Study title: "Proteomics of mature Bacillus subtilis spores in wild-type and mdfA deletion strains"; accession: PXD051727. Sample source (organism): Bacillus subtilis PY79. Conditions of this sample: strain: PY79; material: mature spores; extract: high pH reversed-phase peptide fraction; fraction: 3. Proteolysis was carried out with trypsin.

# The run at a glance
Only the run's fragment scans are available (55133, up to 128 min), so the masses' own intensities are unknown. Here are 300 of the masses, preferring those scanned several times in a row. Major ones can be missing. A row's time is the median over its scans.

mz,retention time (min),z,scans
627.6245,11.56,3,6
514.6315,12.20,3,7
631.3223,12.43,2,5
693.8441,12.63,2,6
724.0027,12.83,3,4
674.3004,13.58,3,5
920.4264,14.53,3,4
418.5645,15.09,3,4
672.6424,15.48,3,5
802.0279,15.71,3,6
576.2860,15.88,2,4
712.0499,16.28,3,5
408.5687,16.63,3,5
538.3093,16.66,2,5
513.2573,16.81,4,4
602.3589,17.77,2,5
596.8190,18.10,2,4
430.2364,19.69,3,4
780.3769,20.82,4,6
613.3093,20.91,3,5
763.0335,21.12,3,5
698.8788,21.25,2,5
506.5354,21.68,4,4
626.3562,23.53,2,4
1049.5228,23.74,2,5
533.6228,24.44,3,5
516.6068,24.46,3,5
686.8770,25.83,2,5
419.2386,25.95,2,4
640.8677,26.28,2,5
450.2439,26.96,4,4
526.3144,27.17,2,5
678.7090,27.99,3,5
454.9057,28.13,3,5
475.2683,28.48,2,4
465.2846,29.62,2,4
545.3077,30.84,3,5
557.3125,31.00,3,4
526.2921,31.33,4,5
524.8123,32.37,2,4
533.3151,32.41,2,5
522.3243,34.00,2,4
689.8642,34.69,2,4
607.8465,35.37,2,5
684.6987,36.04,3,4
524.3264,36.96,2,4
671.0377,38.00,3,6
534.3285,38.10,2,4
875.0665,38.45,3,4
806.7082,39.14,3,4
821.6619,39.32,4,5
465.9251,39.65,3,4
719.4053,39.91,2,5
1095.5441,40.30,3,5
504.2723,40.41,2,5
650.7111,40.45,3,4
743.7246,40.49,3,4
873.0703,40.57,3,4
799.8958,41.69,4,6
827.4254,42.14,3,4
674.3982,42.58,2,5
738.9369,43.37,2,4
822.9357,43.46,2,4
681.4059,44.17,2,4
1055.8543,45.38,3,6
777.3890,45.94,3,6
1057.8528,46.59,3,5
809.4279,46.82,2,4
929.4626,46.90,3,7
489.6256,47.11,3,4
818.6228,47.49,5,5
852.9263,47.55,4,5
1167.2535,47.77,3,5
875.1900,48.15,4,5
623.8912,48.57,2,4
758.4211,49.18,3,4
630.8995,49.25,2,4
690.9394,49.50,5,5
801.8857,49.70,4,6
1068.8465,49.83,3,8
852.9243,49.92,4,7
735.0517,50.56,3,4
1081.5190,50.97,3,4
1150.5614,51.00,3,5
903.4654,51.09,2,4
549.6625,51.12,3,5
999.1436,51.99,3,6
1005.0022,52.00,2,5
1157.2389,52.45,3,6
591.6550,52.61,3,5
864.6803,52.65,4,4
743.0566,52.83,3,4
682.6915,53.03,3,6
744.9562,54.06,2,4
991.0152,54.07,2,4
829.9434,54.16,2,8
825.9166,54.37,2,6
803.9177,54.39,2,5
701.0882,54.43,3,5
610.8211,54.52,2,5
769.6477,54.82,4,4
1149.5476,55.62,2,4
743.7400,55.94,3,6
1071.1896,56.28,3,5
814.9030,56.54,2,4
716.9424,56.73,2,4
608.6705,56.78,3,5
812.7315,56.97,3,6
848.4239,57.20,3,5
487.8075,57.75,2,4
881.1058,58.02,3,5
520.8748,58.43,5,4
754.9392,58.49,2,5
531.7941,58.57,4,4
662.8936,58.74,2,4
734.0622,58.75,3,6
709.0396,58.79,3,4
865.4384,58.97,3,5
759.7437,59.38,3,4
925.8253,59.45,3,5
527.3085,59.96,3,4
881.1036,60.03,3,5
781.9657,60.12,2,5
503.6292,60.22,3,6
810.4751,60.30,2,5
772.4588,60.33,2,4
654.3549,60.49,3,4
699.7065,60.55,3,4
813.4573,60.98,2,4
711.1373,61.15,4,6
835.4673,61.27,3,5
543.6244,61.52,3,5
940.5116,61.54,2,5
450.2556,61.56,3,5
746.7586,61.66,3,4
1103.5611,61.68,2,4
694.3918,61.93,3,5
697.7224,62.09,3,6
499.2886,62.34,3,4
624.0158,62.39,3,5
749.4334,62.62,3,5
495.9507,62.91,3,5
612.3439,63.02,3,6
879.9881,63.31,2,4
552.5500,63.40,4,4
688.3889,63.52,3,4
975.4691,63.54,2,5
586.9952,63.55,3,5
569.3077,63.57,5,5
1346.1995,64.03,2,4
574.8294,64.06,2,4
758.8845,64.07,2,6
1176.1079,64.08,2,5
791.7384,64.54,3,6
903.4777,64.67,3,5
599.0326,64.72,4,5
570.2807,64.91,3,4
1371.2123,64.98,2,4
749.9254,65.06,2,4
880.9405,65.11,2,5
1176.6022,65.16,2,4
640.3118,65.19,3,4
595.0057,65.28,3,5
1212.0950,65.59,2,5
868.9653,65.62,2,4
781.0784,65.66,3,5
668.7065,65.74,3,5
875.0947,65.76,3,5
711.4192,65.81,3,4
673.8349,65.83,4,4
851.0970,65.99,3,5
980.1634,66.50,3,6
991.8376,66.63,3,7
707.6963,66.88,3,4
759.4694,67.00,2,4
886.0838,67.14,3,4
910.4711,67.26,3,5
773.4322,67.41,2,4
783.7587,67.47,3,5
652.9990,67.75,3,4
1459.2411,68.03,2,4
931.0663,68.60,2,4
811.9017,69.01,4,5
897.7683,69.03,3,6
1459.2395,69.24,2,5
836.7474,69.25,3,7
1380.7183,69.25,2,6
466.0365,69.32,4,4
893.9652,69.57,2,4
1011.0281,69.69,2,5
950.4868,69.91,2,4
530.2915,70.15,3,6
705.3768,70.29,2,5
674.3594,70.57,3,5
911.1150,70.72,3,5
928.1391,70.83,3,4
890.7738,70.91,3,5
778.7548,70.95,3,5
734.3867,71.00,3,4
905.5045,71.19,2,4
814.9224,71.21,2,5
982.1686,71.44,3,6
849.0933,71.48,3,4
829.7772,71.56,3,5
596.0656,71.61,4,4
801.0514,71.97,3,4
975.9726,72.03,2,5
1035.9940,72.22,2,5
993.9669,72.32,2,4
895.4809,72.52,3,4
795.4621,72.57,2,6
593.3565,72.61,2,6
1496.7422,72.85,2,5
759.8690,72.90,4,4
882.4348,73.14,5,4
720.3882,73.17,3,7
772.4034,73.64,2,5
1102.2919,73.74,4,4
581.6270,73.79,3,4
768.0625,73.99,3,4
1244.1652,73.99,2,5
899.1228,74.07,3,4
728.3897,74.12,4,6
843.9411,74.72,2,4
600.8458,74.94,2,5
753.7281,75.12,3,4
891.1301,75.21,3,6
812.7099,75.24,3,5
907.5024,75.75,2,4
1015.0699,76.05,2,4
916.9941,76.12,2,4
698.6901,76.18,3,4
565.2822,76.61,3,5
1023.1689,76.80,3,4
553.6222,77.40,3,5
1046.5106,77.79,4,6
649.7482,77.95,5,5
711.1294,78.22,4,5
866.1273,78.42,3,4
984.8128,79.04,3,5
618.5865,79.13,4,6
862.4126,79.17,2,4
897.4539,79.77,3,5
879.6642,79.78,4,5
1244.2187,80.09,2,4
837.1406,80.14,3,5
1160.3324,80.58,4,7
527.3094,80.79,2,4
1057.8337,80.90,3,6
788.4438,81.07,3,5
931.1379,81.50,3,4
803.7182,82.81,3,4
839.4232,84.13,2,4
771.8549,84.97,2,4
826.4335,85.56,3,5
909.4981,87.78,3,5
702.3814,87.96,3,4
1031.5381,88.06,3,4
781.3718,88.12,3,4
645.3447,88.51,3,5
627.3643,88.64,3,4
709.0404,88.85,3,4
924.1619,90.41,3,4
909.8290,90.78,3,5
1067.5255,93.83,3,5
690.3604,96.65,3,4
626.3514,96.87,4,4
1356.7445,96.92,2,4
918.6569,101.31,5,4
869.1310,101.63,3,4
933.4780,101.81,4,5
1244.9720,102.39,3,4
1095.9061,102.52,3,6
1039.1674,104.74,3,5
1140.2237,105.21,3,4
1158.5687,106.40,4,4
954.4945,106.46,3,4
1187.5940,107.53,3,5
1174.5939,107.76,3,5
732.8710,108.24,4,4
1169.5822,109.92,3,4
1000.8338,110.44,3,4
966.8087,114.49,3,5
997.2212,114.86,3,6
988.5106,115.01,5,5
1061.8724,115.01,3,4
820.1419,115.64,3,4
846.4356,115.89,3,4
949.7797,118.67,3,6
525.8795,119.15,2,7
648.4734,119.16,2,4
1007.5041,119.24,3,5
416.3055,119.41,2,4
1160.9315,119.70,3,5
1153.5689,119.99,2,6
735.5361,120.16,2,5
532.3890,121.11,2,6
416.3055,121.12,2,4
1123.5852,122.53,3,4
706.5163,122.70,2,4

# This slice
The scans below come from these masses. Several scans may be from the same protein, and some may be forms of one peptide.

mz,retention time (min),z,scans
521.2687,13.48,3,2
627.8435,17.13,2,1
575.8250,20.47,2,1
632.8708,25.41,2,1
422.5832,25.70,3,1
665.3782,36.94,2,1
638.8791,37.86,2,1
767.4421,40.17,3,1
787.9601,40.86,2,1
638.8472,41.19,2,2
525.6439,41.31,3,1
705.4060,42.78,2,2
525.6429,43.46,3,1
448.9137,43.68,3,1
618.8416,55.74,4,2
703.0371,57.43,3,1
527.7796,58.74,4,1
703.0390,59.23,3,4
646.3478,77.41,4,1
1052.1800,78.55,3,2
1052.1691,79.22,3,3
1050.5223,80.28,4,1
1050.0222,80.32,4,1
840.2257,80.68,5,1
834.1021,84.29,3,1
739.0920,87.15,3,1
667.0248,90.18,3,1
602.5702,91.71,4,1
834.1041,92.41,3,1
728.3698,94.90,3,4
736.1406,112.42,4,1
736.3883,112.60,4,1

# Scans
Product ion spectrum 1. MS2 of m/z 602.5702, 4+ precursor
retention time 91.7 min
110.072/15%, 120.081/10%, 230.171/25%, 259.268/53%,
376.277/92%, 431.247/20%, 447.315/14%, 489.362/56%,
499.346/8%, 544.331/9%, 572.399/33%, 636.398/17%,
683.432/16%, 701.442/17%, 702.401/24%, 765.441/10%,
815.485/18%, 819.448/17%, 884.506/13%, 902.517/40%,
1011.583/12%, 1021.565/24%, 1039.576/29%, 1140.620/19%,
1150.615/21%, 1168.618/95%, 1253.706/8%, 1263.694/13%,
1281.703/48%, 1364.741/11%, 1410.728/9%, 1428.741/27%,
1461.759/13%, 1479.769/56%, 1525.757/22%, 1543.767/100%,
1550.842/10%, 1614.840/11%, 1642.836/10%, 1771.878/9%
Assignment: [TMT6plex]-SNLGTLSHELM[Oxidation]DVEM[Oxidation]LK[TMT6plex], 0.99
Fragment annotation: y1+ = 376.277, y2+ = 489.362, y3+ = 636.398, y4+ = 765.441, b2+ = 431.247, b3+ = 544.331, b5+ = 702.401, b6+ = 815.485, b7+ = 902.517, b8+ = 1039.576, b9+ = 1168.618, b10+ = 1281.703, b11+ = 1428.741, b12+ = 1543.767, b13+ = 1642.836, b14+ = 1771.878, y3-CH4SO+ = 572.399, y4-CH4SO+ = 701.442, b7-H2O+ = 884.506, b8-H2O+ = 1021.565, b9-H2O+ = 1150.615, b10-H2O+ = 1263.694, b11-CH4SO+ = 1364.741, b11-H2O+ = 1410.728, b12-CH4SO+ = 1479.769, b12-H2O+ = 1525.757, a8+ = 1011.583, a9+ = 1140.620, a10+ = 1253.706, a13+ = 1614.840, immonium H = 110.072, intact tag = 230.171

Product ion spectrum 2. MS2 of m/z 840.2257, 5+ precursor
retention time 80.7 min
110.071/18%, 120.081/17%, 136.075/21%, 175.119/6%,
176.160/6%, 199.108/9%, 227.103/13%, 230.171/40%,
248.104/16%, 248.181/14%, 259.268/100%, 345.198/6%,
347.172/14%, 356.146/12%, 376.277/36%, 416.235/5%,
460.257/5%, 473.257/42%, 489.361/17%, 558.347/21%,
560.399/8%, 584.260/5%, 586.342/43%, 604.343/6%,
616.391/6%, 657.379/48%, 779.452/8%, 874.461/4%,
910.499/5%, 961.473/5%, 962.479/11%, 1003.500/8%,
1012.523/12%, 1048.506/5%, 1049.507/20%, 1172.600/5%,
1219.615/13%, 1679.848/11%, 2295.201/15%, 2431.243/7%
Assignment: [TMT6plex]-DAGIAPEEIDYINAHGTSTYYNDK[TMT6plex]YETM[Oxidation]AIK[TMT6plex], 0.90
Fragment annotation: y1+ = 376.277, y2+ = 489.361, y3+ = 560.399, b1+ = 345.198, b2+ = 416.235, b3+ = 473.257, b4+ = 586.342, b5+ = 657.379, b8+ = 1012.523, y6-H2O++ = 460.257, y16-CH4SO+ = 2295.201, a4+ = 558.347, internal-PEE = 356.146, internal-PEEID = 584.260, immonium H = 110.071, immonium Y = 136.075, intact tag = 230.171

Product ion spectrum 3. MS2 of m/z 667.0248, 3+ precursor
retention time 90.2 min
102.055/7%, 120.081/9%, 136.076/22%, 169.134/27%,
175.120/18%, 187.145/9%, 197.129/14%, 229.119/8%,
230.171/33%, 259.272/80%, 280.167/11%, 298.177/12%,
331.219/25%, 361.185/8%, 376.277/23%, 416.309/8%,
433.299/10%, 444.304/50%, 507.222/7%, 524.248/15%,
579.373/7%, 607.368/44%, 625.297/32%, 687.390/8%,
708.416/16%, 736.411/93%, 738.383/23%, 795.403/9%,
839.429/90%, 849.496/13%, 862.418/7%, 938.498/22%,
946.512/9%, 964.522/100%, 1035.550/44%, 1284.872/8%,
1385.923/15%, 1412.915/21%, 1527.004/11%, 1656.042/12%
Assignment: [TMT6plex]-TIYELDPVTLTYGER, 0.99
Fragment annotation: y1+ = 175.120, y3+ = 361.185, y4+ = 524.248, y5+ = 625.297, y6+ = 738.383, y7+ = 839.429, y8+ = 938.498, y9+ = 1035.550, b1+ = 331.219, b2+ = 444.304, b3+ = 607.368, b4+ = 736.411, b5+ = 849.496, b6+ = 964.522, y4-NH3+ = 507.222, b6-H2O+ = 946.512, a2+ = 416.309, a3+ = 579.373, a4+ = 708.416, internal-PV-CO = 169.134, internal-PV = 197.129, internal-LD = 229.119, internal-PVT-H2O = 280.167, internal-PVT = 298.177, immonium E = 102.055, immonium Y = 136.076, intact tag = 230.171

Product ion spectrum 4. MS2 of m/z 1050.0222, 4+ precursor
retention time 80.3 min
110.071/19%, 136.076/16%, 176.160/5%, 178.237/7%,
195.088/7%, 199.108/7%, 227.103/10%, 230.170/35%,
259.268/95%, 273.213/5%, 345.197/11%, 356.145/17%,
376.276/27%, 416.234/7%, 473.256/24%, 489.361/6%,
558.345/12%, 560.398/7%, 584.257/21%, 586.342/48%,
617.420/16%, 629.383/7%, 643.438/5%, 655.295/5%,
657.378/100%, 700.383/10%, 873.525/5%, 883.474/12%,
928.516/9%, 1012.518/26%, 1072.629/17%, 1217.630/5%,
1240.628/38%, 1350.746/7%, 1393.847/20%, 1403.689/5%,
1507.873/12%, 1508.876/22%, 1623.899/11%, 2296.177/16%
The same neutral mass as scan 2, at another charge and at about the same time. The peaks in common include that scan's b2+, b3+, b4+, b5+, b8+, y1+, y2+ and y3+.
Assignment: [TMT6plex]-DAGIAPEEIDYINAHGTSTYYNDK[TMT6plex]YETM[Oxidation]AIK[TMT6plex], 0.90
Fragment annotation: y1+ = 376.276, y2+ = 489.361, y3+ = 560.398, b1+ = 345.197, b2+ = 416.234, b3+ = 473.256, b4+ = 586.342, b5+ = 657.378, b7+ = 883.474, b8+ = 1012.518, b10+ = 1240.628, b11+ = 1403.689, y4-CH4SO+ = 643.438, y6-CH4SO+ = 873.525, y8-CH4SO+ = 1393.847, y9-CH4SO+ = 1508.876, a4+ = 558.345, a5+ = 629.383, internal-HG = 195.088, internal-PE-CO = 199.108, internal-PE = 227.103, internal-PEE = 356.145, internal-PEEID = 584.257, immonium H = 110.071, immonium Y = 136.076, intact tag = 230.170

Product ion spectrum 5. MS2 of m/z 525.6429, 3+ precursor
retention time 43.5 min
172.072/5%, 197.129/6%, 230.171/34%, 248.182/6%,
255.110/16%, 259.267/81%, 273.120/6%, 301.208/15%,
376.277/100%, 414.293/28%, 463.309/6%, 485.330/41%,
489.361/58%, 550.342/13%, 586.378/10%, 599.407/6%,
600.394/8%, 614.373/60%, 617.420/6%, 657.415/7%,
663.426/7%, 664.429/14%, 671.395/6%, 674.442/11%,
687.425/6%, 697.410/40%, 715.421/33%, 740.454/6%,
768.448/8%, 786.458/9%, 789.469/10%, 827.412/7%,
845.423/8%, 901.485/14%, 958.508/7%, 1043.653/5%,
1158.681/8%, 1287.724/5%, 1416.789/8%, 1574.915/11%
Assignment: [TMT6plex]-AIAETAN[Deamidated]GQIK[TMT6plex], 0.99
Fragment annotation: y1+ = 376.277, y2+ = 489.361, y3+ = 617.420, y4+ = 674.442, y5+ = 789.469, b1+ = 301.208, b2+ = 414.293, b3+ = 485.330, b4+ = 614.373, b5+ = 715.421, b6+ = 786.458, b7+ = 901.485, b8+ = 958.508, y3-H2O+ = 599.407, y3-NH3+ = 600.394, y4-NH3+ = 657.415, b5-H2O+ = 697.410, b6-H2O+ = 768.448, a4+ = 586.378, a5+ = 687.425, prec+ = 1574.915, intact tag = 230.171

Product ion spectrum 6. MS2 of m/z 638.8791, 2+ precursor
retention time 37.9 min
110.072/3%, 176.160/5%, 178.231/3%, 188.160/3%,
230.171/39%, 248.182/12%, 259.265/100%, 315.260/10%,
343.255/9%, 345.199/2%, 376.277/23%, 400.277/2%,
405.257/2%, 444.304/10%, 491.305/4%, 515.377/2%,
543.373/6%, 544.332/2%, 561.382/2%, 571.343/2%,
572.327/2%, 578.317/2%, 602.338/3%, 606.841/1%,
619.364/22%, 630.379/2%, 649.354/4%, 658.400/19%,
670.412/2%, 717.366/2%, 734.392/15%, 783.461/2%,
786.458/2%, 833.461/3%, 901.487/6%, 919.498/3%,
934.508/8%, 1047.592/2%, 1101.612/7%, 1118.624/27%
Assignment: [TMT6plex]-DAGVITDK[TMT6plex], 0.75 or anything else, 0.25
Fragment annotation: y1+ = 376.277, y2+ = 491.305, b1+ = 345.199, b4+ = 572.327, b6+ = 786.458, b7+ = 901.487, a4+ = 544.332, intact tag = 230.171

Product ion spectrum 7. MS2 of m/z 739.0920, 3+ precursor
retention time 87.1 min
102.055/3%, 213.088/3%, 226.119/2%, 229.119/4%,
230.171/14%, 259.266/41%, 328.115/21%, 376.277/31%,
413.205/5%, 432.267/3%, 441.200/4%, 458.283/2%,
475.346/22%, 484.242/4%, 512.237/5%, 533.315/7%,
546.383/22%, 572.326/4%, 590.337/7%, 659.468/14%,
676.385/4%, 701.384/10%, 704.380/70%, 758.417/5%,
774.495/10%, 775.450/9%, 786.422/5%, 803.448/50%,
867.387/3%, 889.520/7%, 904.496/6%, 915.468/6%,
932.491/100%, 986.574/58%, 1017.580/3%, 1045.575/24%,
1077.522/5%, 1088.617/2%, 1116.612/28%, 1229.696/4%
Assignment: [TMT6plex]-TTTGNVELAIPDDLAVK[TMT6plex], 0.99
Fragment annotation: y1+ = 376.277, y2+ = 475.346, y3+ = 546.383, y4+ = 659.468, y5+ = 774.495, y6+ = 889.520, y7+ = 986.574, b2+ = 432.267, b3+ = 533.315, b4+ = 590.337, b5+ = 704.380, b6+ = 803.448, b7+ = 932.491, b8+ = 1045.575, b9+ = 1116.612, b10+ = 1229.696, b4-H2O+ = 572.326, b6-NH3+ = 786.422, b7-NH3+ = 915.468, a5+ = 676.385, a6+ = 775.450, a7+ = 904.496, a8+ = 1017.580, a9+ = 1088.617, internal-PD = 213.088, internal-VE = 229.119, internal-PDD = 328.115, internal-IPDD = 441.200, internal-PDDLA = 512.237, immonium E = 102.055, intact tag = 230.171

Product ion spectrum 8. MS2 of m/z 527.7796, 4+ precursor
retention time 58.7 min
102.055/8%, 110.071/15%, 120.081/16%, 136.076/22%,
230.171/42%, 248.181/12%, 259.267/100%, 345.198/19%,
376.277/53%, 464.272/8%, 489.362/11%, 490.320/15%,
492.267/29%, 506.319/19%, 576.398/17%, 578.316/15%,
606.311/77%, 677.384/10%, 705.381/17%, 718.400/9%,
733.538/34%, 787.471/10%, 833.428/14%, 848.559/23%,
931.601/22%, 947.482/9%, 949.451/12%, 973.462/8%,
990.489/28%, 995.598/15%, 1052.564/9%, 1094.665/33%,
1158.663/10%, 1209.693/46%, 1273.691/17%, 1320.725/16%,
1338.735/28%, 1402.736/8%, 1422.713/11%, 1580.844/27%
Assignment: [TMT6plex]-DFNVEDYM[Oxidation]DK[TMT6plex]K[TMT6plex] at M+1, 0.99
Fragment annotation: y1+ = 376.277, y2+ = 733.538, y3+ = 848.559, y4+ = 995.598, y5+ = 1158.663, y6+ = 1273.691, y7+ = 1402.736, b1+ = 345.198, b2+ = 492.267, b3+ = 606.311, b4+ = 705.381, b6+ = 949.451, y4-CH4SO+ = 931.601, y5-CH4SO+ = 1094.665, y6-CH4SO+ = 1209.693, y7-CH4SO+ = 1338.735, a2+ = 464.272, a3+ = 578.316, a4+ = 677.384, immonium E = 102.055, immonium F = 120.081, immonium Y = 136.076, intact tag = 230.171

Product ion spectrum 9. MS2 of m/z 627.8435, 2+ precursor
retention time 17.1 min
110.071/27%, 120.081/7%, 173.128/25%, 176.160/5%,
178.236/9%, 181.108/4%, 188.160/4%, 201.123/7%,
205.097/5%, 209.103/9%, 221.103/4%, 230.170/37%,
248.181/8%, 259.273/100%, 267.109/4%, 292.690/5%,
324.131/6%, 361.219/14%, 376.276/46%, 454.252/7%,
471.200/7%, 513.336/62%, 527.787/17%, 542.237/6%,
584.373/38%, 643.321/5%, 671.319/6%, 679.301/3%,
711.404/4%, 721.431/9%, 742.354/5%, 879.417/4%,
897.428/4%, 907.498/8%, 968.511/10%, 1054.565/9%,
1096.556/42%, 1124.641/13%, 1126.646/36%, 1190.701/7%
Assignment: TVFGEHAHK[TMT6plex], 0.99
Fragment annotation: y1+ = 376.276, y2+ = 513.336, y3+ = 584.373, y4+ = 721.431, y4++ = 361.219, y6+ = 907.498, y6++ = 454.252, y7+ = 1054.565, y7++ = 527.787, b2+ = 201.123, b6+ = 671.319, b7+ = 742.354, b8+ = 879.417, a2+ = 173.128, a6+ = 643.321, internal-HA-CO = 181.108, internal-FG = 205.097, internal-HA = 209.103, internal-EH = 267.109, internal-GEH = 324.131, internal-FGEH = 471.200, immonium H = 110.071, immonium F = 120.081, intact tag = 230.170

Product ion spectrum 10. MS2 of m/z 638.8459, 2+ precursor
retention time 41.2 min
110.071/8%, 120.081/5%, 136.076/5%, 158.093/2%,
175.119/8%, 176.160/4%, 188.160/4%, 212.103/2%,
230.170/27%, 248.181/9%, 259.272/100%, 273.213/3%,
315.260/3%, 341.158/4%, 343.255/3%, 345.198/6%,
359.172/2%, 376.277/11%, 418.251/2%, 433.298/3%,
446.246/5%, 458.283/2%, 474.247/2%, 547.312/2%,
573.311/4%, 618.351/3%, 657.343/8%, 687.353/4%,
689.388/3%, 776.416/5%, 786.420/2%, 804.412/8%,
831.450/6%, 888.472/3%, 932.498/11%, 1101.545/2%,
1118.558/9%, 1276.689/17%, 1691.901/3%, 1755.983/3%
Assignment: [TMT6plex]-DTPNFIANR, 0.99
Fragment annotation: y1+ = 175.119, y7+ = 831.450, y8+ = 932.498, b1+ = 345.198, b2+ = 446.246, b4+ = 657.343, b5+ = 804.412, y1-NH3+ = 158.093, a2+ = 418.251, a5+ = 776.416, prec+ = 1276.689, immonium F = 120.081, intact tag = 230.170

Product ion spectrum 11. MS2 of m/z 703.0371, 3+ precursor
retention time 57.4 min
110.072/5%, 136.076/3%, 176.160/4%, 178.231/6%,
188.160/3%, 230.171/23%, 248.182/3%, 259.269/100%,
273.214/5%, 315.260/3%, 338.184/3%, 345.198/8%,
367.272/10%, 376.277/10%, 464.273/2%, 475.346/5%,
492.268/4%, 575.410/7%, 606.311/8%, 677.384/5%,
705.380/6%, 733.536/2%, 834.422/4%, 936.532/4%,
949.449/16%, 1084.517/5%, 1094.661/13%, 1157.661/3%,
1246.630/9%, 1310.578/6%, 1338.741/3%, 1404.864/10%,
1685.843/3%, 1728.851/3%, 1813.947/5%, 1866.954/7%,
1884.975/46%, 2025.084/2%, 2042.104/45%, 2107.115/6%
Assignment: [TMT6plex]-DFNVEDYM[Oxidation]DK[TMT6plex]K[TMT6plex], 0.99
Fragment annotation: y1+ = 376.277, y2+ = 733.536, y2++ = 367.272, b1+ = 345.198, b2+ = 492.268, b3+ = 606.311, b4+ = 705.380, b5+ = 834.422, b6+ = 949.449, y5-CH4SO+ = 1094.661, y7-CH4SO+ = 1338.741, b9-CH4SO+ = 1310.578, a2+ = 464.273, a4+ = 677.384, prec+ = 2107.115, immonium Y = 136.076, intact tag = 230.171

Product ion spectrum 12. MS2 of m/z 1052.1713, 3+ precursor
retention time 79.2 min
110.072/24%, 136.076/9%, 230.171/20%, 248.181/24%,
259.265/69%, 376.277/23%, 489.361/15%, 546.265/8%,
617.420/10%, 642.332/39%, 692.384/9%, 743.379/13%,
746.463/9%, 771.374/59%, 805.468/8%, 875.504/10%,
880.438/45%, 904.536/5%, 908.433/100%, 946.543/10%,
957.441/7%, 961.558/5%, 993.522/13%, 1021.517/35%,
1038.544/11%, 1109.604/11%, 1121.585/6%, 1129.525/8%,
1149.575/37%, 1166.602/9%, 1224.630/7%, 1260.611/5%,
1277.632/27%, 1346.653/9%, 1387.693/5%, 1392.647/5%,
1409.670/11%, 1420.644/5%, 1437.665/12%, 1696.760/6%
Assignment: [TMT6plex]-IYGEIVGYGSTGDAYHITAPAQDGEGGAR, 0.90
Fragment annotation: y6+ = 546.265, y10+ = 957.441, y12+ = 1129.525, b4+ = 692.384, b5+ = 805.468, b6+ = 904.536, b7+ = 961.558, immonium H = 110.072, immonium Y = 136.076, intact tag = 230.171

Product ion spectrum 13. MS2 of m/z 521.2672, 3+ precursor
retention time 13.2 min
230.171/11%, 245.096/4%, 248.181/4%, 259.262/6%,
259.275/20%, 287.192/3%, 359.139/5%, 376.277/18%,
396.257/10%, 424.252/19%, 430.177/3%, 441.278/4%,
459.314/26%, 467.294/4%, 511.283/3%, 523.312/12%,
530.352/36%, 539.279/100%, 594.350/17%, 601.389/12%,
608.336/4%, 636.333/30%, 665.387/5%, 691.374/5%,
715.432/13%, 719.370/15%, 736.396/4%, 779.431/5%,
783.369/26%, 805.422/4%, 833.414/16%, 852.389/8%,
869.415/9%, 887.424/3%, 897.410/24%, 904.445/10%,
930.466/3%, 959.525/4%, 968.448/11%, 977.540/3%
Assignment: [TMT6plex]-GHDPM[Oxidation]NAAM[Oxidation]K[TMT6plex], 0.99
Fragment annotation: y1+ = 376.277, y2+ = 523.312, y3+ = 594.350, y4+ = 665.387, y5+ = 779.431, b1+ = 287.192, b2+ = 424.252, b3+ = 539.279, b4+ = 636.333, b5+ = 783.369, b6+ = 897.410, b7+ = 968.448, y2-CH4SO+ = 459.314, y3-CH4SO+ = 530.352, y4-CH4SO+ = 601.389, y5-CH4SO+ = 715.432, y7-CH4SO+ = 959.525, b5-CH4SO+ = 719.370, b6-CH4SO+ = 833.414, b7-CH4SO+ = 904.445, a2+ = 396.257, a3+ = 511.283, a4+ = 608.336, a6+ = 869.415, internal-PM[Oxidation] = 245.096, internal-PM[Oxidation]N = 359.139, internal-PM[Oxidation]NA = 430.177, intact tag = 230.171

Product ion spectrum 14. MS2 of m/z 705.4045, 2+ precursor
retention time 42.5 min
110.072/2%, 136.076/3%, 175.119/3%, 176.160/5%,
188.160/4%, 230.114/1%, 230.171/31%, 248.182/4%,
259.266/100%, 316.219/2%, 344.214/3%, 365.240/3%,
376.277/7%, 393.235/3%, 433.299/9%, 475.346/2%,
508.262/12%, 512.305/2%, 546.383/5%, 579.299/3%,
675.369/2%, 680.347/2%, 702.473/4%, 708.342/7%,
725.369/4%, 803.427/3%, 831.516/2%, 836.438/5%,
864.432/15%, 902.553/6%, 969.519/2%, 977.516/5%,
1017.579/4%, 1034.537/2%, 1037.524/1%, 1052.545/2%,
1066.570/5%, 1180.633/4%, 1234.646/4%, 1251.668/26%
Assignment: [TMT6plex]-YDGEGIVAK[TMT6plex], 0.60 or anything else, 0.40
Fragment annotation: y1+ = 376.277, y3+ = 546.383, y7+ = 902.553, y8+ = 1017.579, b1+ = 393.235, b2+ = 508.262, b6+ = 864.432, b8+ = 1034.537, a1+ = 365.240, a6+ = 836.438, immonium Y = 136.076, intact tag = 230.171

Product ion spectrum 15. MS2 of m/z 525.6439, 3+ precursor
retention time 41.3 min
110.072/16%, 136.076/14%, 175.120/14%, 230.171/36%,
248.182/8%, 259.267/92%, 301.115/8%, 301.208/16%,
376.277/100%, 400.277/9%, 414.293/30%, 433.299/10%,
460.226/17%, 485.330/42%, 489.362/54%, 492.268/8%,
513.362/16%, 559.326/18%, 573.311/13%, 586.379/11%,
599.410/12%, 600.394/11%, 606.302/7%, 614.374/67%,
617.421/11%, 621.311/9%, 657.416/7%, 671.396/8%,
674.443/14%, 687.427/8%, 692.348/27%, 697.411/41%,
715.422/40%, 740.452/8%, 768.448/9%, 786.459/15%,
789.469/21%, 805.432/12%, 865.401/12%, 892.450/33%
Same precursor as scan 5, but 2 min earlier. Recurring here: that scan's b4+, b5+, b6+, y1+, y2+, y3+, y4+ and y5+.
Assignment: [TMT6plex]-AIAETAN[Deamidated]GQIK[TMT6plex], 0.99
Fragment annotation: y1+ = 376.277, y2+ = 489.362, y3+ = 617.421, y4+ = 674.443, y5+ = 789.469, b1+ = 301.208, b2+ = 414.293, b3+ = 485.330, b4+ = 614.374, b5+ = 715.422, b6+ = 786.459, y3-H2O+ = 599.410, y3-NH3+ = 600.394, y4-NH3+ = 657.416, b5-H2O+ = 697.411, b6-H2O+ = 768.448, a4+ = 586.379, a5+ = 687.427, internal-N[Deamidated]GQ = 301.115, intact tag = 230.171

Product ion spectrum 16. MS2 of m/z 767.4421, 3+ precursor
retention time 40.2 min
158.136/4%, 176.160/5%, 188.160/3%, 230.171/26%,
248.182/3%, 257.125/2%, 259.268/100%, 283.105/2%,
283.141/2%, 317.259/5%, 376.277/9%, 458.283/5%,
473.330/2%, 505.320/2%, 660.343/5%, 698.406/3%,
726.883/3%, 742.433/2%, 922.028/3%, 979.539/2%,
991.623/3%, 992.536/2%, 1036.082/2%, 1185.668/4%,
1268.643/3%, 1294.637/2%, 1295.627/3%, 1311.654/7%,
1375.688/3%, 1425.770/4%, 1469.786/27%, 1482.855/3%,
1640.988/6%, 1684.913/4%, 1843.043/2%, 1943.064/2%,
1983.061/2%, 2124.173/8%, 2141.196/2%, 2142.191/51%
Assignment: [TMT6plex]-LDSDYK[TMT6plex]EK[TMT6plex]EEK[TMT6plex], 0.90
Fragment annotation: y1+ = 376.277, y2+ = 505.320, y4+ = 991.623, y7+ = 1640.988, y9+ = 1843.043, y9++ = 922.028, y10++ = 979.539, b2+ = 458.283, b4+ = 660.343, intact tag = 230.171

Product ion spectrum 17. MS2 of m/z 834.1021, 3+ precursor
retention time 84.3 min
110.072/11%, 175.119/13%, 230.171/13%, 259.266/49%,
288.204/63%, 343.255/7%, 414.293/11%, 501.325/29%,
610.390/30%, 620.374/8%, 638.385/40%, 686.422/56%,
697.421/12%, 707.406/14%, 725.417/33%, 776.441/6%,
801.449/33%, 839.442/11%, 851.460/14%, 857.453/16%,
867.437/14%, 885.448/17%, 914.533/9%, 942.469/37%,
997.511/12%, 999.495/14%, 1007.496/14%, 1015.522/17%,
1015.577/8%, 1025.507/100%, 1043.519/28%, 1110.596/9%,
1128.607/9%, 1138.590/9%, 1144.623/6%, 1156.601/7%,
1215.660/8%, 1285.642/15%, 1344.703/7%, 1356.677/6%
Assignment: [TMT6plex]-LASHSC[Carbamidomethyl]GTIEAETIN[Deamidated]GLIDLR, 0.99
Fragment annotation: y1+ = 175.119, y2+ = 288.204, y6+ = 686.422, y7+ = 801.449, y8+ = 914.533, y9+ = 1015.577, y10+ = 1144.623, y11+ = 1215.660, y12+ = 1344.703, b1+ = 343.255, b2+ = 414.293, b3+ = 501.325, b4+ = 638.385, b5+ = 725.417, b6+ = 885.448, b7+ = 942.469, b8+ = 1043.519, b9+ = 1156.601, b10+ = 1285.642, b11+ = 1356.677, b4-H2O+ = 620.374, b5-H2O+ = 707.406, b6-H2O+ = 867.437, b8-H2O+ = 1025.507, b9-H2O+ = 1138.590, a4+ = 610.390, a5+ = 697.421, a6+ = 857.453, a8+ = 1015.522, a9+ = 1128.607, immonium H = 110.072, intact tag = 230.171

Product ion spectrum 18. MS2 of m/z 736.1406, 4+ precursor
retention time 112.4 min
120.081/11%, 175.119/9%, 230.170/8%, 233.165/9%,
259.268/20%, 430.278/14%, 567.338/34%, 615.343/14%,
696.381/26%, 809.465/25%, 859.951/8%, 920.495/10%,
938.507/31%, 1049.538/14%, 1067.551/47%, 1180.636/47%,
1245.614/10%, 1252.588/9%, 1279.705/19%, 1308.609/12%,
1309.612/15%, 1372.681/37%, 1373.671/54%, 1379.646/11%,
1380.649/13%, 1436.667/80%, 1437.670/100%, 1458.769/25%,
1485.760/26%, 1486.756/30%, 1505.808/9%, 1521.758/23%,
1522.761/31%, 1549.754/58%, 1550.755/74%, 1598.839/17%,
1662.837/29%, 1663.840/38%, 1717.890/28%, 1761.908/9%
Assignment: [TMT6plex]-NRDGFVM[Oxidation]GEGAGIIVLEELEHALAR, 0.99
Fragment annotation: y1+ = 175.119, y4+ = 430.278, y5+ = 567.338, y6+ = 696.381, y7+ = 809.465, y8+ = 938.507, y9+ = 1067.551, y10+ = 1180.636, y11+ = 1279.705, b3+ = 615.343, b13+ = 1549.754, b14+ = 1662.837, b15+ = 1761.908, y8-H2O+ = 920.495, y9-H2O+ = 1049.538, b12-CH4SO+ = 1372.681, b13-CH4SO+ = 1485.760, immonium F = 120.081, intact tag = 230.170, b13-CH4SO+ M+1 = 1486.756, b13+ M+1 = 1550.755, b14+ M+1 = 1663.840

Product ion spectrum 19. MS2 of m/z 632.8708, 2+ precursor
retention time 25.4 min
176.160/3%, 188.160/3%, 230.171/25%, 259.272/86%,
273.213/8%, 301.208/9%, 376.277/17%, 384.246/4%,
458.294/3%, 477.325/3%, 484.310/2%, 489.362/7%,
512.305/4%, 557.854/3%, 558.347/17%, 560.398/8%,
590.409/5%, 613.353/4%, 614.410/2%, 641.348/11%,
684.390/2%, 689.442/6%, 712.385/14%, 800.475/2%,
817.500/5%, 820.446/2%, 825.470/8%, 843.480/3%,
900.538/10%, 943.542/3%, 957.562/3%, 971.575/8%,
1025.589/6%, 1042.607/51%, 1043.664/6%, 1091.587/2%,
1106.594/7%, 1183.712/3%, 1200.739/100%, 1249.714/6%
Assignment: [TMT6plex]-AM[Oxidation]QEAIK[TMT6plex], 0.90
Fragment annotation: y1+ = 376.277, y2+ = 489.362, y3+ = 560.398, y4+ = 689.442, y5+ = 817.500, b1+ = 301.208, y5-NH3+ = 800.475, y6-CH4SO+ = 900.538, b2-CH4SO+ = 384.246, b3-CH4SO+ = 512.305, b4-CH4SO+ = 641.348, b5-CH4SO+ = 712.385, b6-CH4SO+ = 825.470, a1+ = 273.213, intact tag = 230.171

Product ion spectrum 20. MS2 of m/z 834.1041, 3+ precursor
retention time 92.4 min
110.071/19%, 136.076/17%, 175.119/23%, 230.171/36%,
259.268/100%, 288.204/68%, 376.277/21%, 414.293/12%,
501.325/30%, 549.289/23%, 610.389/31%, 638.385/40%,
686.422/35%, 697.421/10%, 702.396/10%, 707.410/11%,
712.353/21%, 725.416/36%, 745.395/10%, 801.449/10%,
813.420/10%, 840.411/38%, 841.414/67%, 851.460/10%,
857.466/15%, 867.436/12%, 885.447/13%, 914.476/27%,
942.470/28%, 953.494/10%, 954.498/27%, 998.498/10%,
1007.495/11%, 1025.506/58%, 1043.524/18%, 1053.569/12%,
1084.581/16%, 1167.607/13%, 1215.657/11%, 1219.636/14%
Same precursor as scan 17, but 8 min later. The peaks in common include scan 17's b6+, b7+, b8+, y1+, y2+, y6+, y7+ and y11+.
Assignment: [TMT6plex]-LASHSC[Carbamidomethyl]GTIEAETIN[Deamidated]GLIDLR, 0.98
Fragment annotation: y1+ = 175.119, y2+ = 288.204, y6+ = 686.422, y7+ = 801.449, y11+ = 1215.657, b2+ = 414.293, b3+ = 501.325, b4+ = 638.385, b5+ = 725.416, b6+ = 885.447, b7+ = 942.470, b8+ = 1043.524, b5-H2O+ = 707.410, b6-H2O+ = 867.436, b8-H2O+ = 1025.506, a4+ = 610.389, a5+ = 697.421, a7+ = 914.476, immonium H = 110.071, intact tag = 230.171

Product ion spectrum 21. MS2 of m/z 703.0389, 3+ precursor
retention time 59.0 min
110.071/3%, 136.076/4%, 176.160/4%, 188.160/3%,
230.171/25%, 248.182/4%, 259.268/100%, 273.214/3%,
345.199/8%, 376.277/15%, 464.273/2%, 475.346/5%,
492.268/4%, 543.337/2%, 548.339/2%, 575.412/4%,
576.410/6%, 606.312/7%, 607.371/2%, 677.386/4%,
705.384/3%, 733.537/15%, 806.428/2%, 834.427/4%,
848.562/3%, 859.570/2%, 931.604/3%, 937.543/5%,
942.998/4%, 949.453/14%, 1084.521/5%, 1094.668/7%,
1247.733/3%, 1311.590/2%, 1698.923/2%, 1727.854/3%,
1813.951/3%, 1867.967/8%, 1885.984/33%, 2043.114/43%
The same precursor as scan 11, but 2 min later. Shared peaks include scan 11's b1+, b2+, b3+, b4+, b5+, b6+, y1+ and y2+.
Assignment: [TMT6plex]-DFNVEDYM[Oxidation]DK[TMT6plex]K[TMT6plex], 0.99
Fragment annotation: y1+ = 376.277, y2+ = 733.537, y3+ = 848.562, b1+ = 345.199, b2+ = 492.268, b3+ = 606.312, b4+ = 705.384, b5+ = 834.427, b6+ = 949.453, y4-CH4SO+ = 931.604, y5-CH4SO+ = 1094.668, y10-CH4SO+ = 1698.923, a2+ = 464.273, a4+ = 677.386, a5+ = 806.428, immonium Y = 136.076, intact tag = 230.171

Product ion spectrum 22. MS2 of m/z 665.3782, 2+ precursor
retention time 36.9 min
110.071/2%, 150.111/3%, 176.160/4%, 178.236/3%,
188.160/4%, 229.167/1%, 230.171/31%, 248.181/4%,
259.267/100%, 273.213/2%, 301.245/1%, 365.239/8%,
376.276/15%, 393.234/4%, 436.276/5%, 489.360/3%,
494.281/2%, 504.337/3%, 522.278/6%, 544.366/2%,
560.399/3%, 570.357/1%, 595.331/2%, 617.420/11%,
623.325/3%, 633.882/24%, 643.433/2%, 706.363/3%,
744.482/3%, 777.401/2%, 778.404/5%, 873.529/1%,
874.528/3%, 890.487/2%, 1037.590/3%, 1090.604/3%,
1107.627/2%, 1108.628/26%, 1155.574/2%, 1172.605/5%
Against scan 4, the neutral mass is about 2867.32 Da lighter. Shared peaks include that scan's y1+, y2+ and y3+.
Assignment: [TMT6plex]-YETM[Oxidation]AIK[TMT6plex], 0.90
Fragment annotation: y1+ = 376.276, y2+ = 489.360, y3+ = 560.399, b1+ = 393.234, b2+ = 522.278, b3+ = 623.325, y4-CH4SO+ = 643.433, y5-CH4SO+ = 744.482, y6-CH4SO+ = 873.529, b4-CH4SO+ = 706.363, b5-CH4SO+ = 777.401, b6-CH4SO+ = 890.487, a1+ = 365.239, a2+ = 494.281, a3+ = 595.331, intact tag = 230.171

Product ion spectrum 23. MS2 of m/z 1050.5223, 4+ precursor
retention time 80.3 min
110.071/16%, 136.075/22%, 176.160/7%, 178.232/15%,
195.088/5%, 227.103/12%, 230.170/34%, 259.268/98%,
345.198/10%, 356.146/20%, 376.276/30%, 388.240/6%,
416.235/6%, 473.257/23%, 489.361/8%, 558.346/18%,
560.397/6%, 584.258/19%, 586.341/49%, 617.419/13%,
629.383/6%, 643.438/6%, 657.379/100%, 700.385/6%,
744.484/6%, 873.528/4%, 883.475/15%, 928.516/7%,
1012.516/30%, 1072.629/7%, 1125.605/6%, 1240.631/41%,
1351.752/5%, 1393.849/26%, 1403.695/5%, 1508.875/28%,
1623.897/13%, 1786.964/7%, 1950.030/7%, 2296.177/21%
Assignment: [TMT6plex]-DAGIAPEEIDYINAHGTSTYYN[Deamidated]DK[TMT6plex]YETM[Oxidation]AIK[TMT6plex] at M+1, 0.30 or [TMT6plex]-DAGIAPEEIDYIN[Deamidated]AHGTSTYYNDK[TMT6plex]YETM[Oxidation]AIK[TMT6plex] at M+1, 0.30 or [TMT6plex]-DAGIAPEEIDYIN[Deamidated]AHGTSTYYN[Deamidated]DK[TMT6plex]YETM[Oxidation]AIK[TMT6plex], 0.25 or anything else, 0.15
A deamidated peptide is hard to tell from a heavier isotope of the unmodified one.
Fragment annotation under the best match: y1+ = 376.276, y2+ = 489.361, y3+ = 560.397, b1+ = 345.198, b2+ = 416.235, b3+ = 473.257, b4+ = 586.341, b5+ = 657.379, b7+ = 883.475, b8+ = 1012.516, b9+ = 1125.605, b10+ = 1240.631, b11+ = 1403.695, y4-CH4SO+ = 643.438, y5-CH4SO+ = 744.484, y6-CH4SO+ = 873.528, y8-CH4SO+ = 1393.849, y9-CH4SO+ = 1508.875, y10-CH4SO+ = 1623.897, y11-CH4SO+ = 1786.964, y12-CH4SO+ = 1950.030, y16-CH4SO+ = 2296.177, a2+ = 388.240, a4+ = 558.346, a5+ = 629.383, internal-HG = 195.088, internal-PE = 227.103, internal-PEE = 356.146, internal-PEEID = 584.258, immonium H = 110.071, immonium Y = 136.075, intact tag = 230.170

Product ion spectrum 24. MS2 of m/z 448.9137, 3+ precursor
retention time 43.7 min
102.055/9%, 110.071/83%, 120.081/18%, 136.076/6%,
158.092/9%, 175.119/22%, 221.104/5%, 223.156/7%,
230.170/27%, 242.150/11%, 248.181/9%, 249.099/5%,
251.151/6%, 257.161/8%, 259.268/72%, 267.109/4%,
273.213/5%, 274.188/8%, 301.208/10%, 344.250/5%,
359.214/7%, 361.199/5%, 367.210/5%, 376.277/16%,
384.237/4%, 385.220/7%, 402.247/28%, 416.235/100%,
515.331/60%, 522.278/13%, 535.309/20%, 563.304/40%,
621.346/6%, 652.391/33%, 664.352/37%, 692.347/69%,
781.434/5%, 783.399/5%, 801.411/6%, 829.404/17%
Assignment: [TMT6plex]-ADFEHLQVR at M+1, 0.99
Fragment annotation: y1+ = 175.119, y2+ = 274.188, y3+ = 402.247, y4+ = 515.331, y5+ = 652.391, y6+ = 781.434, b1+ = 301.208, b2+ = 416.235, b3+ = 563.304, b4+ = 692.347, b5+ = 829.404, y1-NH3+ = 158.092, y2-NH3+ = 257.161, y3-H2O+ = 384.237, y3-NH3+ = 385.220, a1+ = 273.213, a3+ = 535.309, a4+ = 664.352, a5+ = 801.411, internal-HL-CO = 223.156, internal-LQ = 242.150, internal-EH-H2O = 249.099, internal-HL = 251.151, internal-EH = 267.109, immonium E = 102.055, immonium H = 110.071, immonium F = 120.081, intact tag = 230.170

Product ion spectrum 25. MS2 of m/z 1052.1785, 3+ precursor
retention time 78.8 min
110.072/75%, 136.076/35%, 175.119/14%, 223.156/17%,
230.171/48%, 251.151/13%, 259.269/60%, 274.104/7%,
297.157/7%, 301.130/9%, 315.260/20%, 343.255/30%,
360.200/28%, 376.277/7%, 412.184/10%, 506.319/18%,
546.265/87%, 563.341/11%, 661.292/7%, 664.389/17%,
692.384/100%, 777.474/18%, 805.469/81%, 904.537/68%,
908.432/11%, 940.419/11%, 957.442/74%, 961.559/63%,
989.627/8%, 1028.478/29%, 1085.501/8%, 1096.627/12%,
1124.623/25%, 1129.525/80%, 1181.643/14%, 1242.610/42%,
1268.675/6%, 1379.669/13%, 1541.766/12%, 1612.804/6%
The same precursor as scan 12 and at about the same time. Recurring here: scan 12's b4+, b5+, b6+, b7+, y6+, y10+ and y12+.
Assignment: [TMT6plex]-IYGEIVGYGSTGDAYHITAPAQDGEGGAR, 0.99
Fragment annotation: y1+ = 175.119, y4+ = 360.200, y6+ = 546.265, y7+ = 661.292, y10+ = 957.442, y11+ = 1028.478, y12+ = 1129.525, y13+ = 1242.610, y14+ = 1379.669, b1+ = 343.255, b2+ = 506.319, b3+ = 563.341, b4+ = 692.384, b5+ = 805.469, b6+ = 904.537, b7+ = 961.559, b8+ = 1124.623, b9+ = 1181.643, b10+ = 1268.675, b13+ = 1541.766, b14+ = 1612.804, y10-NH3+ = 940.419, a1+ = 315.260, a4+ = 664.389, a5+ = 777.474, a8+ = 1096.627, internal-HI-CO = 223.156, internal-HI = 251.151, internal-TGD = 274.104, internal-PAQ = 297.157, internal-YH = 301.130, internal-PAQD = 412.184, immonium H = 110.072, immonium Y = 136.076, intact tag = 230.171

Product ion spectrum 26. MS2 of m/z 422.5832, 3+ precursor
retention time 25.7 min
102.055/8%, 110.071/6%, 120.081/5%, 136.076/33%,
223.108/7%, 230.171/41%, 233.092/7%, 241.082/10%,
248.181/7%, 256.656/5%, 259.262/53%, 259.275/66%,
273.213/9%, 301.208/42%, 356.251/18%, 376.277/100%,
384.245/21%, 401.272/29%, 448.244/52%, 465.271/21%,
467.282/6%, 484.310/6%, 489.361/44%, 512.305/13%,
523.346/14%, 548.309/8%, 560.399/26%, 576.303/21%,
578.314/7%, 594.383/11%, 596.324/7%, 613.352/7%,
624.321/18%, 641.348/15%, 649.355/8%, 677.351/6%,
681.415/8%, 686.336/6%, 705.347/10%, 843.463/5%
Assignment: [TMT6plex]-AM[Oxidation]QEAIK[TMT6plex] at M+1, 0.99
Fragment annotation: y1+ = 376.277, y2+ = 489.361, y3+ = 560.399, b1+ = 301.208, b2+ = 448.244, b3+ = 576.303, b4+ = 705.347, b2-CH4SO+ = 384.245, b3-CH4SO+ = 512.305, b4-CH4SO+ = 641.348, a1+ = 273.213, a3+ = 548.309, a4+ = 677.351, immonium E = 102.055, intact tag = 230.171

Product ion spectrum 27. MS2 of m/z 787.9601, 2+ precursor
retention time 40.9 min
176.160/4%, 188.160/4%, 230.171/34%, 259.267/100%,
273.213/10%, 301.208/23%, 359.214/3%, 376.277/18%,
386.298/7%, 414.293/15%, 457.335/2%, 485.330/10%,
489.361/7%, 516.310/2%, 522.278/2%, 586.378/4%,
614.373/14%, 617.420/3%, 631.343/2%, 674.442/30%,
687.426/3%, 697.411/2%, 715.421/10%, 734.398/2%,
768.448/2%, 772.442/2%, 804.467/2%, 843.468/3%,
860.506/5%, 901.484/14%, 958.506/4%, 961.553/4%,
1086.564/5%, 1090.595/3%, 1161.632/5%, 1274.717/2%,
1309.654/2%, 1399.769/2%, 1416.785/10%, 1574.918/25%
Same neutral mass as scan 5, at another charge, but 3 min earlier. The peaks in common include scan 5's b4+, b5+, b7+, b8+, y1+, y2+, y3+ and y4+.
Assignment: [TMT6plex]-AIAETAN[Deamidated]GQIK[TMT6plex], 0.99
Fragment annotation: y1+ = 376.277, y2+ = 489.361, y3+ = 617.420, y4+ = 674.442, y6+ = 860.506, y7+ = 961.553, y8+ = 1090.595, y9+ = 1161.632, y10+ = 1274.717, b1+ = 301.208, b2+ = 414.293, b3+ = 485.330, b4+ = 614.373, b5+ = 715.421, b7+ = 901.484, b8+ = 958.506, b9+ = 1086.564, y5-NH3+ = 772.442, b5-H2O+ = 697.411, b6-H2O+ = 768.448, a1+ = 273.213, a2+ = 386.298, a3+ = 457.335, a4+ = 586.378, a5+ = 687.426, prec+ = 1574.918, intact tag = 230.171

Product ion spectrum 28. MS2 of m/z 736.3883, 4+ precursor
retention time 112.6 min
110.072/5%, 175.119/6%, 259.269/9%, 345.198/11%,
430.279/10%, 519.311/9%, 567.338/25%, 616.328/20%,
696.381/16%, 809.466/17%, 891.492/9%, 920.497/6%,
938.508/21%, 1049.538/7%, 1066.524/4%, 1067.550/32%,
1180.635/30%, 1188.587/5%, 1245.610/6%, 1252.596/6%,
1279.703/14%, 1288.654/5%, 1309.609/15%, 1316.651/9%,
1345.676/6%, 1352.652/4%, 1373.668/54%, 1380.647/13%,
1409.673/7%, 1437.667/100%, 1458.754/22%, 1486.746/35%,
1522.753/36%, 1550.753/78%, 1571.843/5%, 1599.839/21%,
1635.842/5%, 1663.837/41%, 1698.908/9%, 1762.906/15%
Against scan 18, the neutral mass is about 0.99 Da heavier. The peaks in common include scan 18's y4+, y5+, y6+, y7+, y8+, y9+, y10+ and y11+. Shifted by that mass: that scan's b3+ to 616.328, b13+ to 1550.753, b14+ to 1663.837, b15+ to 1762.906.
Assignment: [TMT6plex]-N[Deamidated]RDGFVM[Oxidation]GEGAGIIVLEELEHALAR, 0.99
Fragment annotation: y1+ = 175.119, y4+ = 430.279, y5+ = 567.338, y6+ = 696.381, y7+ = 809.466, y8+ = 938.508, y9+ = 1067.550, y10+ = 1180.635, y11+ = 1279.703, b1+ = 345.198, b3+ = 616.328, b7+ = 1066.524, b9+ = 1252.596, b10+ = 1309.609, b11+ = 1380.647, b12+ = 1437.667, b13+ = 1550.753, b14+ = 1663.837, b15+ = 1762.906, y8-H2O+ = 920.497, y9-H2O+ = 1049.538, b9-CH4SO+ = 1188.587, b10-CH4SO+ = 1245.610, b11-CH4SO+ = 1316.651, b12-CH4SO+ = 1373.668, b13-CH4SO+ = 1486.746, b14-CH4SO+ = 1599.839, b15-CH4SO+ = 1698.908, a11+ = 1352.652, a12+ = 1409.673, a13+ = 1522.753, a14+ = 1635.842, immonium H = 110.072

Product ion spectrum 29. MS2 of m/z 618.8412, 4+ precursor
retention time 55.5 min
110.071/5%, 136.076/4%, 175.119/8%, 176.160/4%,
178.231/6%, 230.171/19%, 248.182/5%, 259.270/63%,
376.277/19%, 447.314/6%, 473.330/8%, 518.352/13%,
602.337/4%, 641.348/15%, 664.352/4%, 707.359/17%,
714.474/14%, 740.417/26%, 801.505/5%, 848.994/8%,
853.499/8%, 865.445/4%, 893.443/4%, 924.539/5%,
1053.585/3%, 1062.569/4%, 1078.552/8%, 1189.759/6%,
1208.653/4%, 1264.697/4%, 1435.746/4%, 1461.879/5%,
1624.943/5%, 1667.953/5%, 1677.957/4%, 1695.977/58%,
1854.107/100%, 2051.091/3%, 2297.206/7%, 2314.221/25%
Assignment: [TMT6plex]-NVYDK[TMT6plex]ADGDEK[TMT6plex]EVFR, 0.35 or anything else, 0.65
Fragment annotation: y1+ = 175.119, y8+ = 1208.653, b7+ = 1264.697, immonium Y = 136.076, intact tag = 230.171

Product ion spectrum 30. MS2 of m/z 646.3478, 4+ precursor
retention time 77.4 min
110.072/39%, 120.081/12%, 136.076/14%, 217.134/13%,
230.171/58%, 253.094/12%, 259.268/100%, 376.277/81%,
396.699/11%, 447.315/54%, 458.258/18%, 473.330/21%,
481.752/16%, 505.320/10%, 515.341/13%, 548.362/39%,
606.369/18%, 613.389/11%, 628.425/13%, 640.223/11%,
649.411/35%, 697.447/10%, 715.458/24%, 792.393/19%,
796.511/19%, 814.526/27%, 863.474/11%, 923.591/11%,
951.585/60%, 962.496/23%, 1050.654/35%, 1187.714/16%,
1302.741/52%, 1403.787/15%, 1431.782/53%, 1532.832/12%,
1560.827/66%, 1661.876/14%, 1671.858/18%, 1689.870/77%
Assignment: [TMT6plex]-ITALSVHVHDEEEPFTTAK[TMT6plex], 0.90
Fragment annotation: y1+ = 376.277, y2+ = 447.315, y3+ = 548.362, y4+ = 649.411, b3+ = 515.341, b4+ = 628.425, b5+ = 715.458, b6+ = 814.526, b7+ = 951.585, b8+ = 1050.654, b9+ = 1187.714, b10+ = 1302.741, b11+ = 1431.782, b12+ = 1560.827, b13+ = 1689.870, b5-H2O+ = 697.447, b6-H2O+ = 796.511, b13-H2O+ = 1671.858, a7+ = 923.591, a11+ = 1403.787, a12+ = 1532.832, a13+ = 1661.876, internal-HD = 253.094, immonium H = 110.072, immonium F = 120.081, intact tag = 230.171

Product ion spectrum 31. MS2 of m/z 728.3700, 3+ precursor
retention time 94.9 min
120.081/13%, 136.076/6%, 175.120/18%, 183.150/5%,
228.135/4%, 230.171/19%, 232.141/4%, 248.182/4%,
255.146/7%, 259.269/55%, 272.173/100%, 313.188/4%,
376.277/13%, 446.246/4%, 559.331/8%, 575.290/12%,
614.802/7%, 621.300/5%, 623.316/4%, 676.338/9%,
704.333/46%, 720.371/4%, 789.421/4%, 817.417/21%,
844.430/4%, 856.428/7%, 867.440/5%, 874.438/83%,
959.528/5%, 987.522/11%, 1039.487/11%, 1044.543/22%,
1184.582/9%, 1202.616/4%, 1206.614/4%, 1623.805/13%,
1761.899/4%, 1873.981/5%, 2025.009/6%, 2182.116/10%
Assignment: [TMT6plex]-DTEELGIGVGDFVSFDPR at M+1, 0.99
Fragment annotation: y1+ = 175.120, y2+ = 272.173, y5+ = 621.300, y6+ = 720.371, y7+ = 867.440, y9+ = 1039.487, b2+ = 446.246, b3+ = 575.290, b4+ = 704.333, b5+ = 817.417, b6+ = 874.438, b7+ = 987.522, b8+ = 1044.543, y2-NH3+ = 255.146, b6-H2O+ = 856.428, a4+ = 676.338, a5+ = 789.421, a7+ = 959.528, internal-GIG = 228.135, immonium F = 120.081, intact tag = 230.171

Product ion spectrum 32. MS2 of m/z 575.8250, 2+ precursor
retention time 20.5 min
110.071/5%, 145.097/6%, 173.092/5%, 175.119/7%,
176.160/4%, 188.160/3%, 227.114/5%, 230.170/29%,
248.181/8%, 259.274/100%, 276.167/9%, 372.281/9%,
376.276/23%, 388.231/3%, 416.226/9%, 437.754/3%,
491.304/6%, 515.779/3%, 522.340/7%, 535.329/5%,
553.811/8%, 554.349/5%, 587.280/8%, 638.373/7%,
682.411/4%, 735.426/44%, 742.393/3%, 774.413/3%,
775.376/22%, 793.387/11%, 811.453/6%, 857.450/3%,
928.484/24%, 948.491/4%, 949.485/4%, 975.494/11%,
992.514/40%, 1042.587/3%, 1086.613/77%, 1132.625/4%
Assignment: TASRPFDK[TMT6plex], 0.99
Fragment annotation: y1+ = 376.276, y2+ = 491.304, y3+ = 638.373, y4+ = 735.426, b2+ = 173.092, b4+ = 416.226, b7+ = 775.376, y5-NH3++ = 437.754, a2+ = 145.097, a4+ = 388.231, intact tag = 230.170

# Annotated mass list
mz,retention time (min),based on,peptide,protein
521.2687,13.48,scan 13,[TMT6plex]-GHDPM[Oxidation]NAAM[Oxidation]K[TMT6plex],fadN
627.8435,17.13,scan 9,TVFGEHAHK[TMT6plex],fabF
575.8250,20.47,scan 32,TASRPFDK[TMT6plex],fabF
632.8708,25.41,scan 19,[TMT6plex]-AM[Oxidation]QEAIK[TMT6plex],fabF
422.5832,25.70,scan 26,[TMT6plex]-AM[Oxidation]QEAIK[TMT6plex] at M+1,fabF
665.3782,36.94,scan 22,[TMT6plex]-YETM[Oxidation]AIK[TMT6plex],fabF
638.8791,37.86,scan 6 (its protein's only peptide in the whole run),[TMT6plex]-DAGVITDK[TMT6plex] (uncertain),"pbpD, if the peptide is right (rests on one peptide)"
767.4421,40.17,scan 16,[TMT6plex]-LDSDYK[TMT6plex]EK[TMT6plex]EEK[TMT6plex],yvlB
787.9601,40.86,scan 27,[TMT6plex]-AIAETAN[Deamidated]GQIK[TMT6plex],yvlB
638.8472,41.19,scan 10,[TMT6plex]-DTPNFIANR,fadN
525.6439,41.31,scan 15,[TMT6plex]-AIAETAN[Deamidated]GQIK[TMT6plex],yvlB
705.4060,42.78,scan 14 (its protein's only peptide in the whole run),[TMT6plex]-YDGEGIVAK[TMT6plex] (uncertain),"ligd, if the peptide is right (rests on one peptide)"
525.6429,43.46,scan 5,[TMT6plex]-AIAETAN[Deamidated]GQIK[TMT6plex],yvlB
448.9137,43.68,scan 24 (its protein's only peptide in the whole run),[TMT6plex]-ADFEHLQVR at M+1,ligd (rests on one peptide)
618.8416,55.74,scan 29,[TMT6plex]-NVYDK[TMT6plex]ADGDEK[TMT6plex]EVFR (only a guess),"fadN, if the peptide is right"
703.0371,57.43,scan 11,[TMT6plex]-DFNVEDYM[Oxidation]DK[TMT6plex]K[TMT6plex],fabF
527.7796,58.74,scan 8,[TMT6plex]-DFNVEDYM[Oxidation]DK[TMT6plex]K[TMT6plex] at M+1,fabF
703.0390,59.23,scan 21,[TMT6plex]-DFNVEDYM[Oxidation]DK[TMT6plex]K[TMT6plex],fabF
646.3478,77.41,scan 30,[TMT6plex]-ITALSVHVHDEEEPFTTAK[TMT6plex],yvlB
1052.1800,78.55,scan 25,[TMT6plex]-IYGEIVGYGSTGDAYHITAPAQDGEGGAR,fabF
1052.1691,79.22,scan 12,[TMT6plex]-IYGEIVGYGSTGDAYHITAPAQDGEGGAR,fabF
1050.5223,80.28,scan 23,[TMT6plex]-DAGIAPEEIDYINAHGTSTYYN[Deamidated]DK[TMT6plex]YETM[Oxidation]AIK[TMT6plex] at M+1 (only a guess),"fabF, if the peptide is right"
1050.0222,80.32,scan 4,[TMT6plex]-DAGIAPEEIDYINAHGTSTYYNDK[TMT6plex]YETM[Oxidation]AIK[TMT6plex],fabF
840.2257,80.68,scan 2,[TMT6plex]-DAGIAPEEIDYINAHGTSTYYNDK[TMT6plex]YETM[Oxidation]AIK[TMT6plex],fabF
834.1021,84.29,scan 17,[TMT6plex]-LASHSC[Carbamidomethyl]GTIEAETIN[Deamidated]GLIDLR,yvlB
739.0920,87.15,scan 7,[TMT6plex]-TTTGNVELAIPDDLAVK[TMT6plex],yvlB
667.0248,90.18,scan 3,[TMT6plex]-TIYELDPVTLTYGER,fadN
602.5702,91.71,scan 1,[TMT6plex]-SNLGTLSHELM[Oxidation]DVEM[Oxidation]LK[TMT6plex],yvlB
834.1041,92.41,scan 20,[TMT6plex]-LASHSC[Carbamidomethyl]GTIEAETIN[Deamidated]GLIDLR,yvlB
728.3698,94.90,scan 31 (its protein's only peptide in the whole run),[TMT6plex]-DTEELGIGVGDFVSFDPR at M+1,yhfE (rests on one peptide)
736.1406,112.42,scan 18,[TMT6plex]-NRDGFVM[Oxidation]GEGAGIIVLEELEHALAR,fabF
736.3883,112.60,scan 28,[TMT6plex]-N[Deamidated]RDGFVM[Oxidation]GEGAGIIVLEELEHALAR,fabF

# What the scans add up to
- Scans 1, 5, 7, 15, 16, 17, 20, 27 and 30: 6 peptides of Uncharacterized protein YvlB (yvlB, O34628). These scans cover residues 29-58, 226-257, 288-304 and 309-325 of its 365 residues.
- Scans 2, 4, 8, 9, 11, 12, 18, 19, 21, 22, 25, 26, 28 and 32: 8 peptides of 3-oxoacyl-[acyl-carrier-protein] synthase 2 (fabF, O34340). These scans cover residues 56-66, 217-249 and 253-328 of its 413 residues. Scan 23 may belong here too.
- Scans 3, 10 and 13: 3 peptides of Probable 3-hydroxyacyl-CoA dehydrogenase (fadN, O32178). These scans cover residues 204-212, 311-325 and 632-641 of its 789 residues. Scan 29 may belong here too.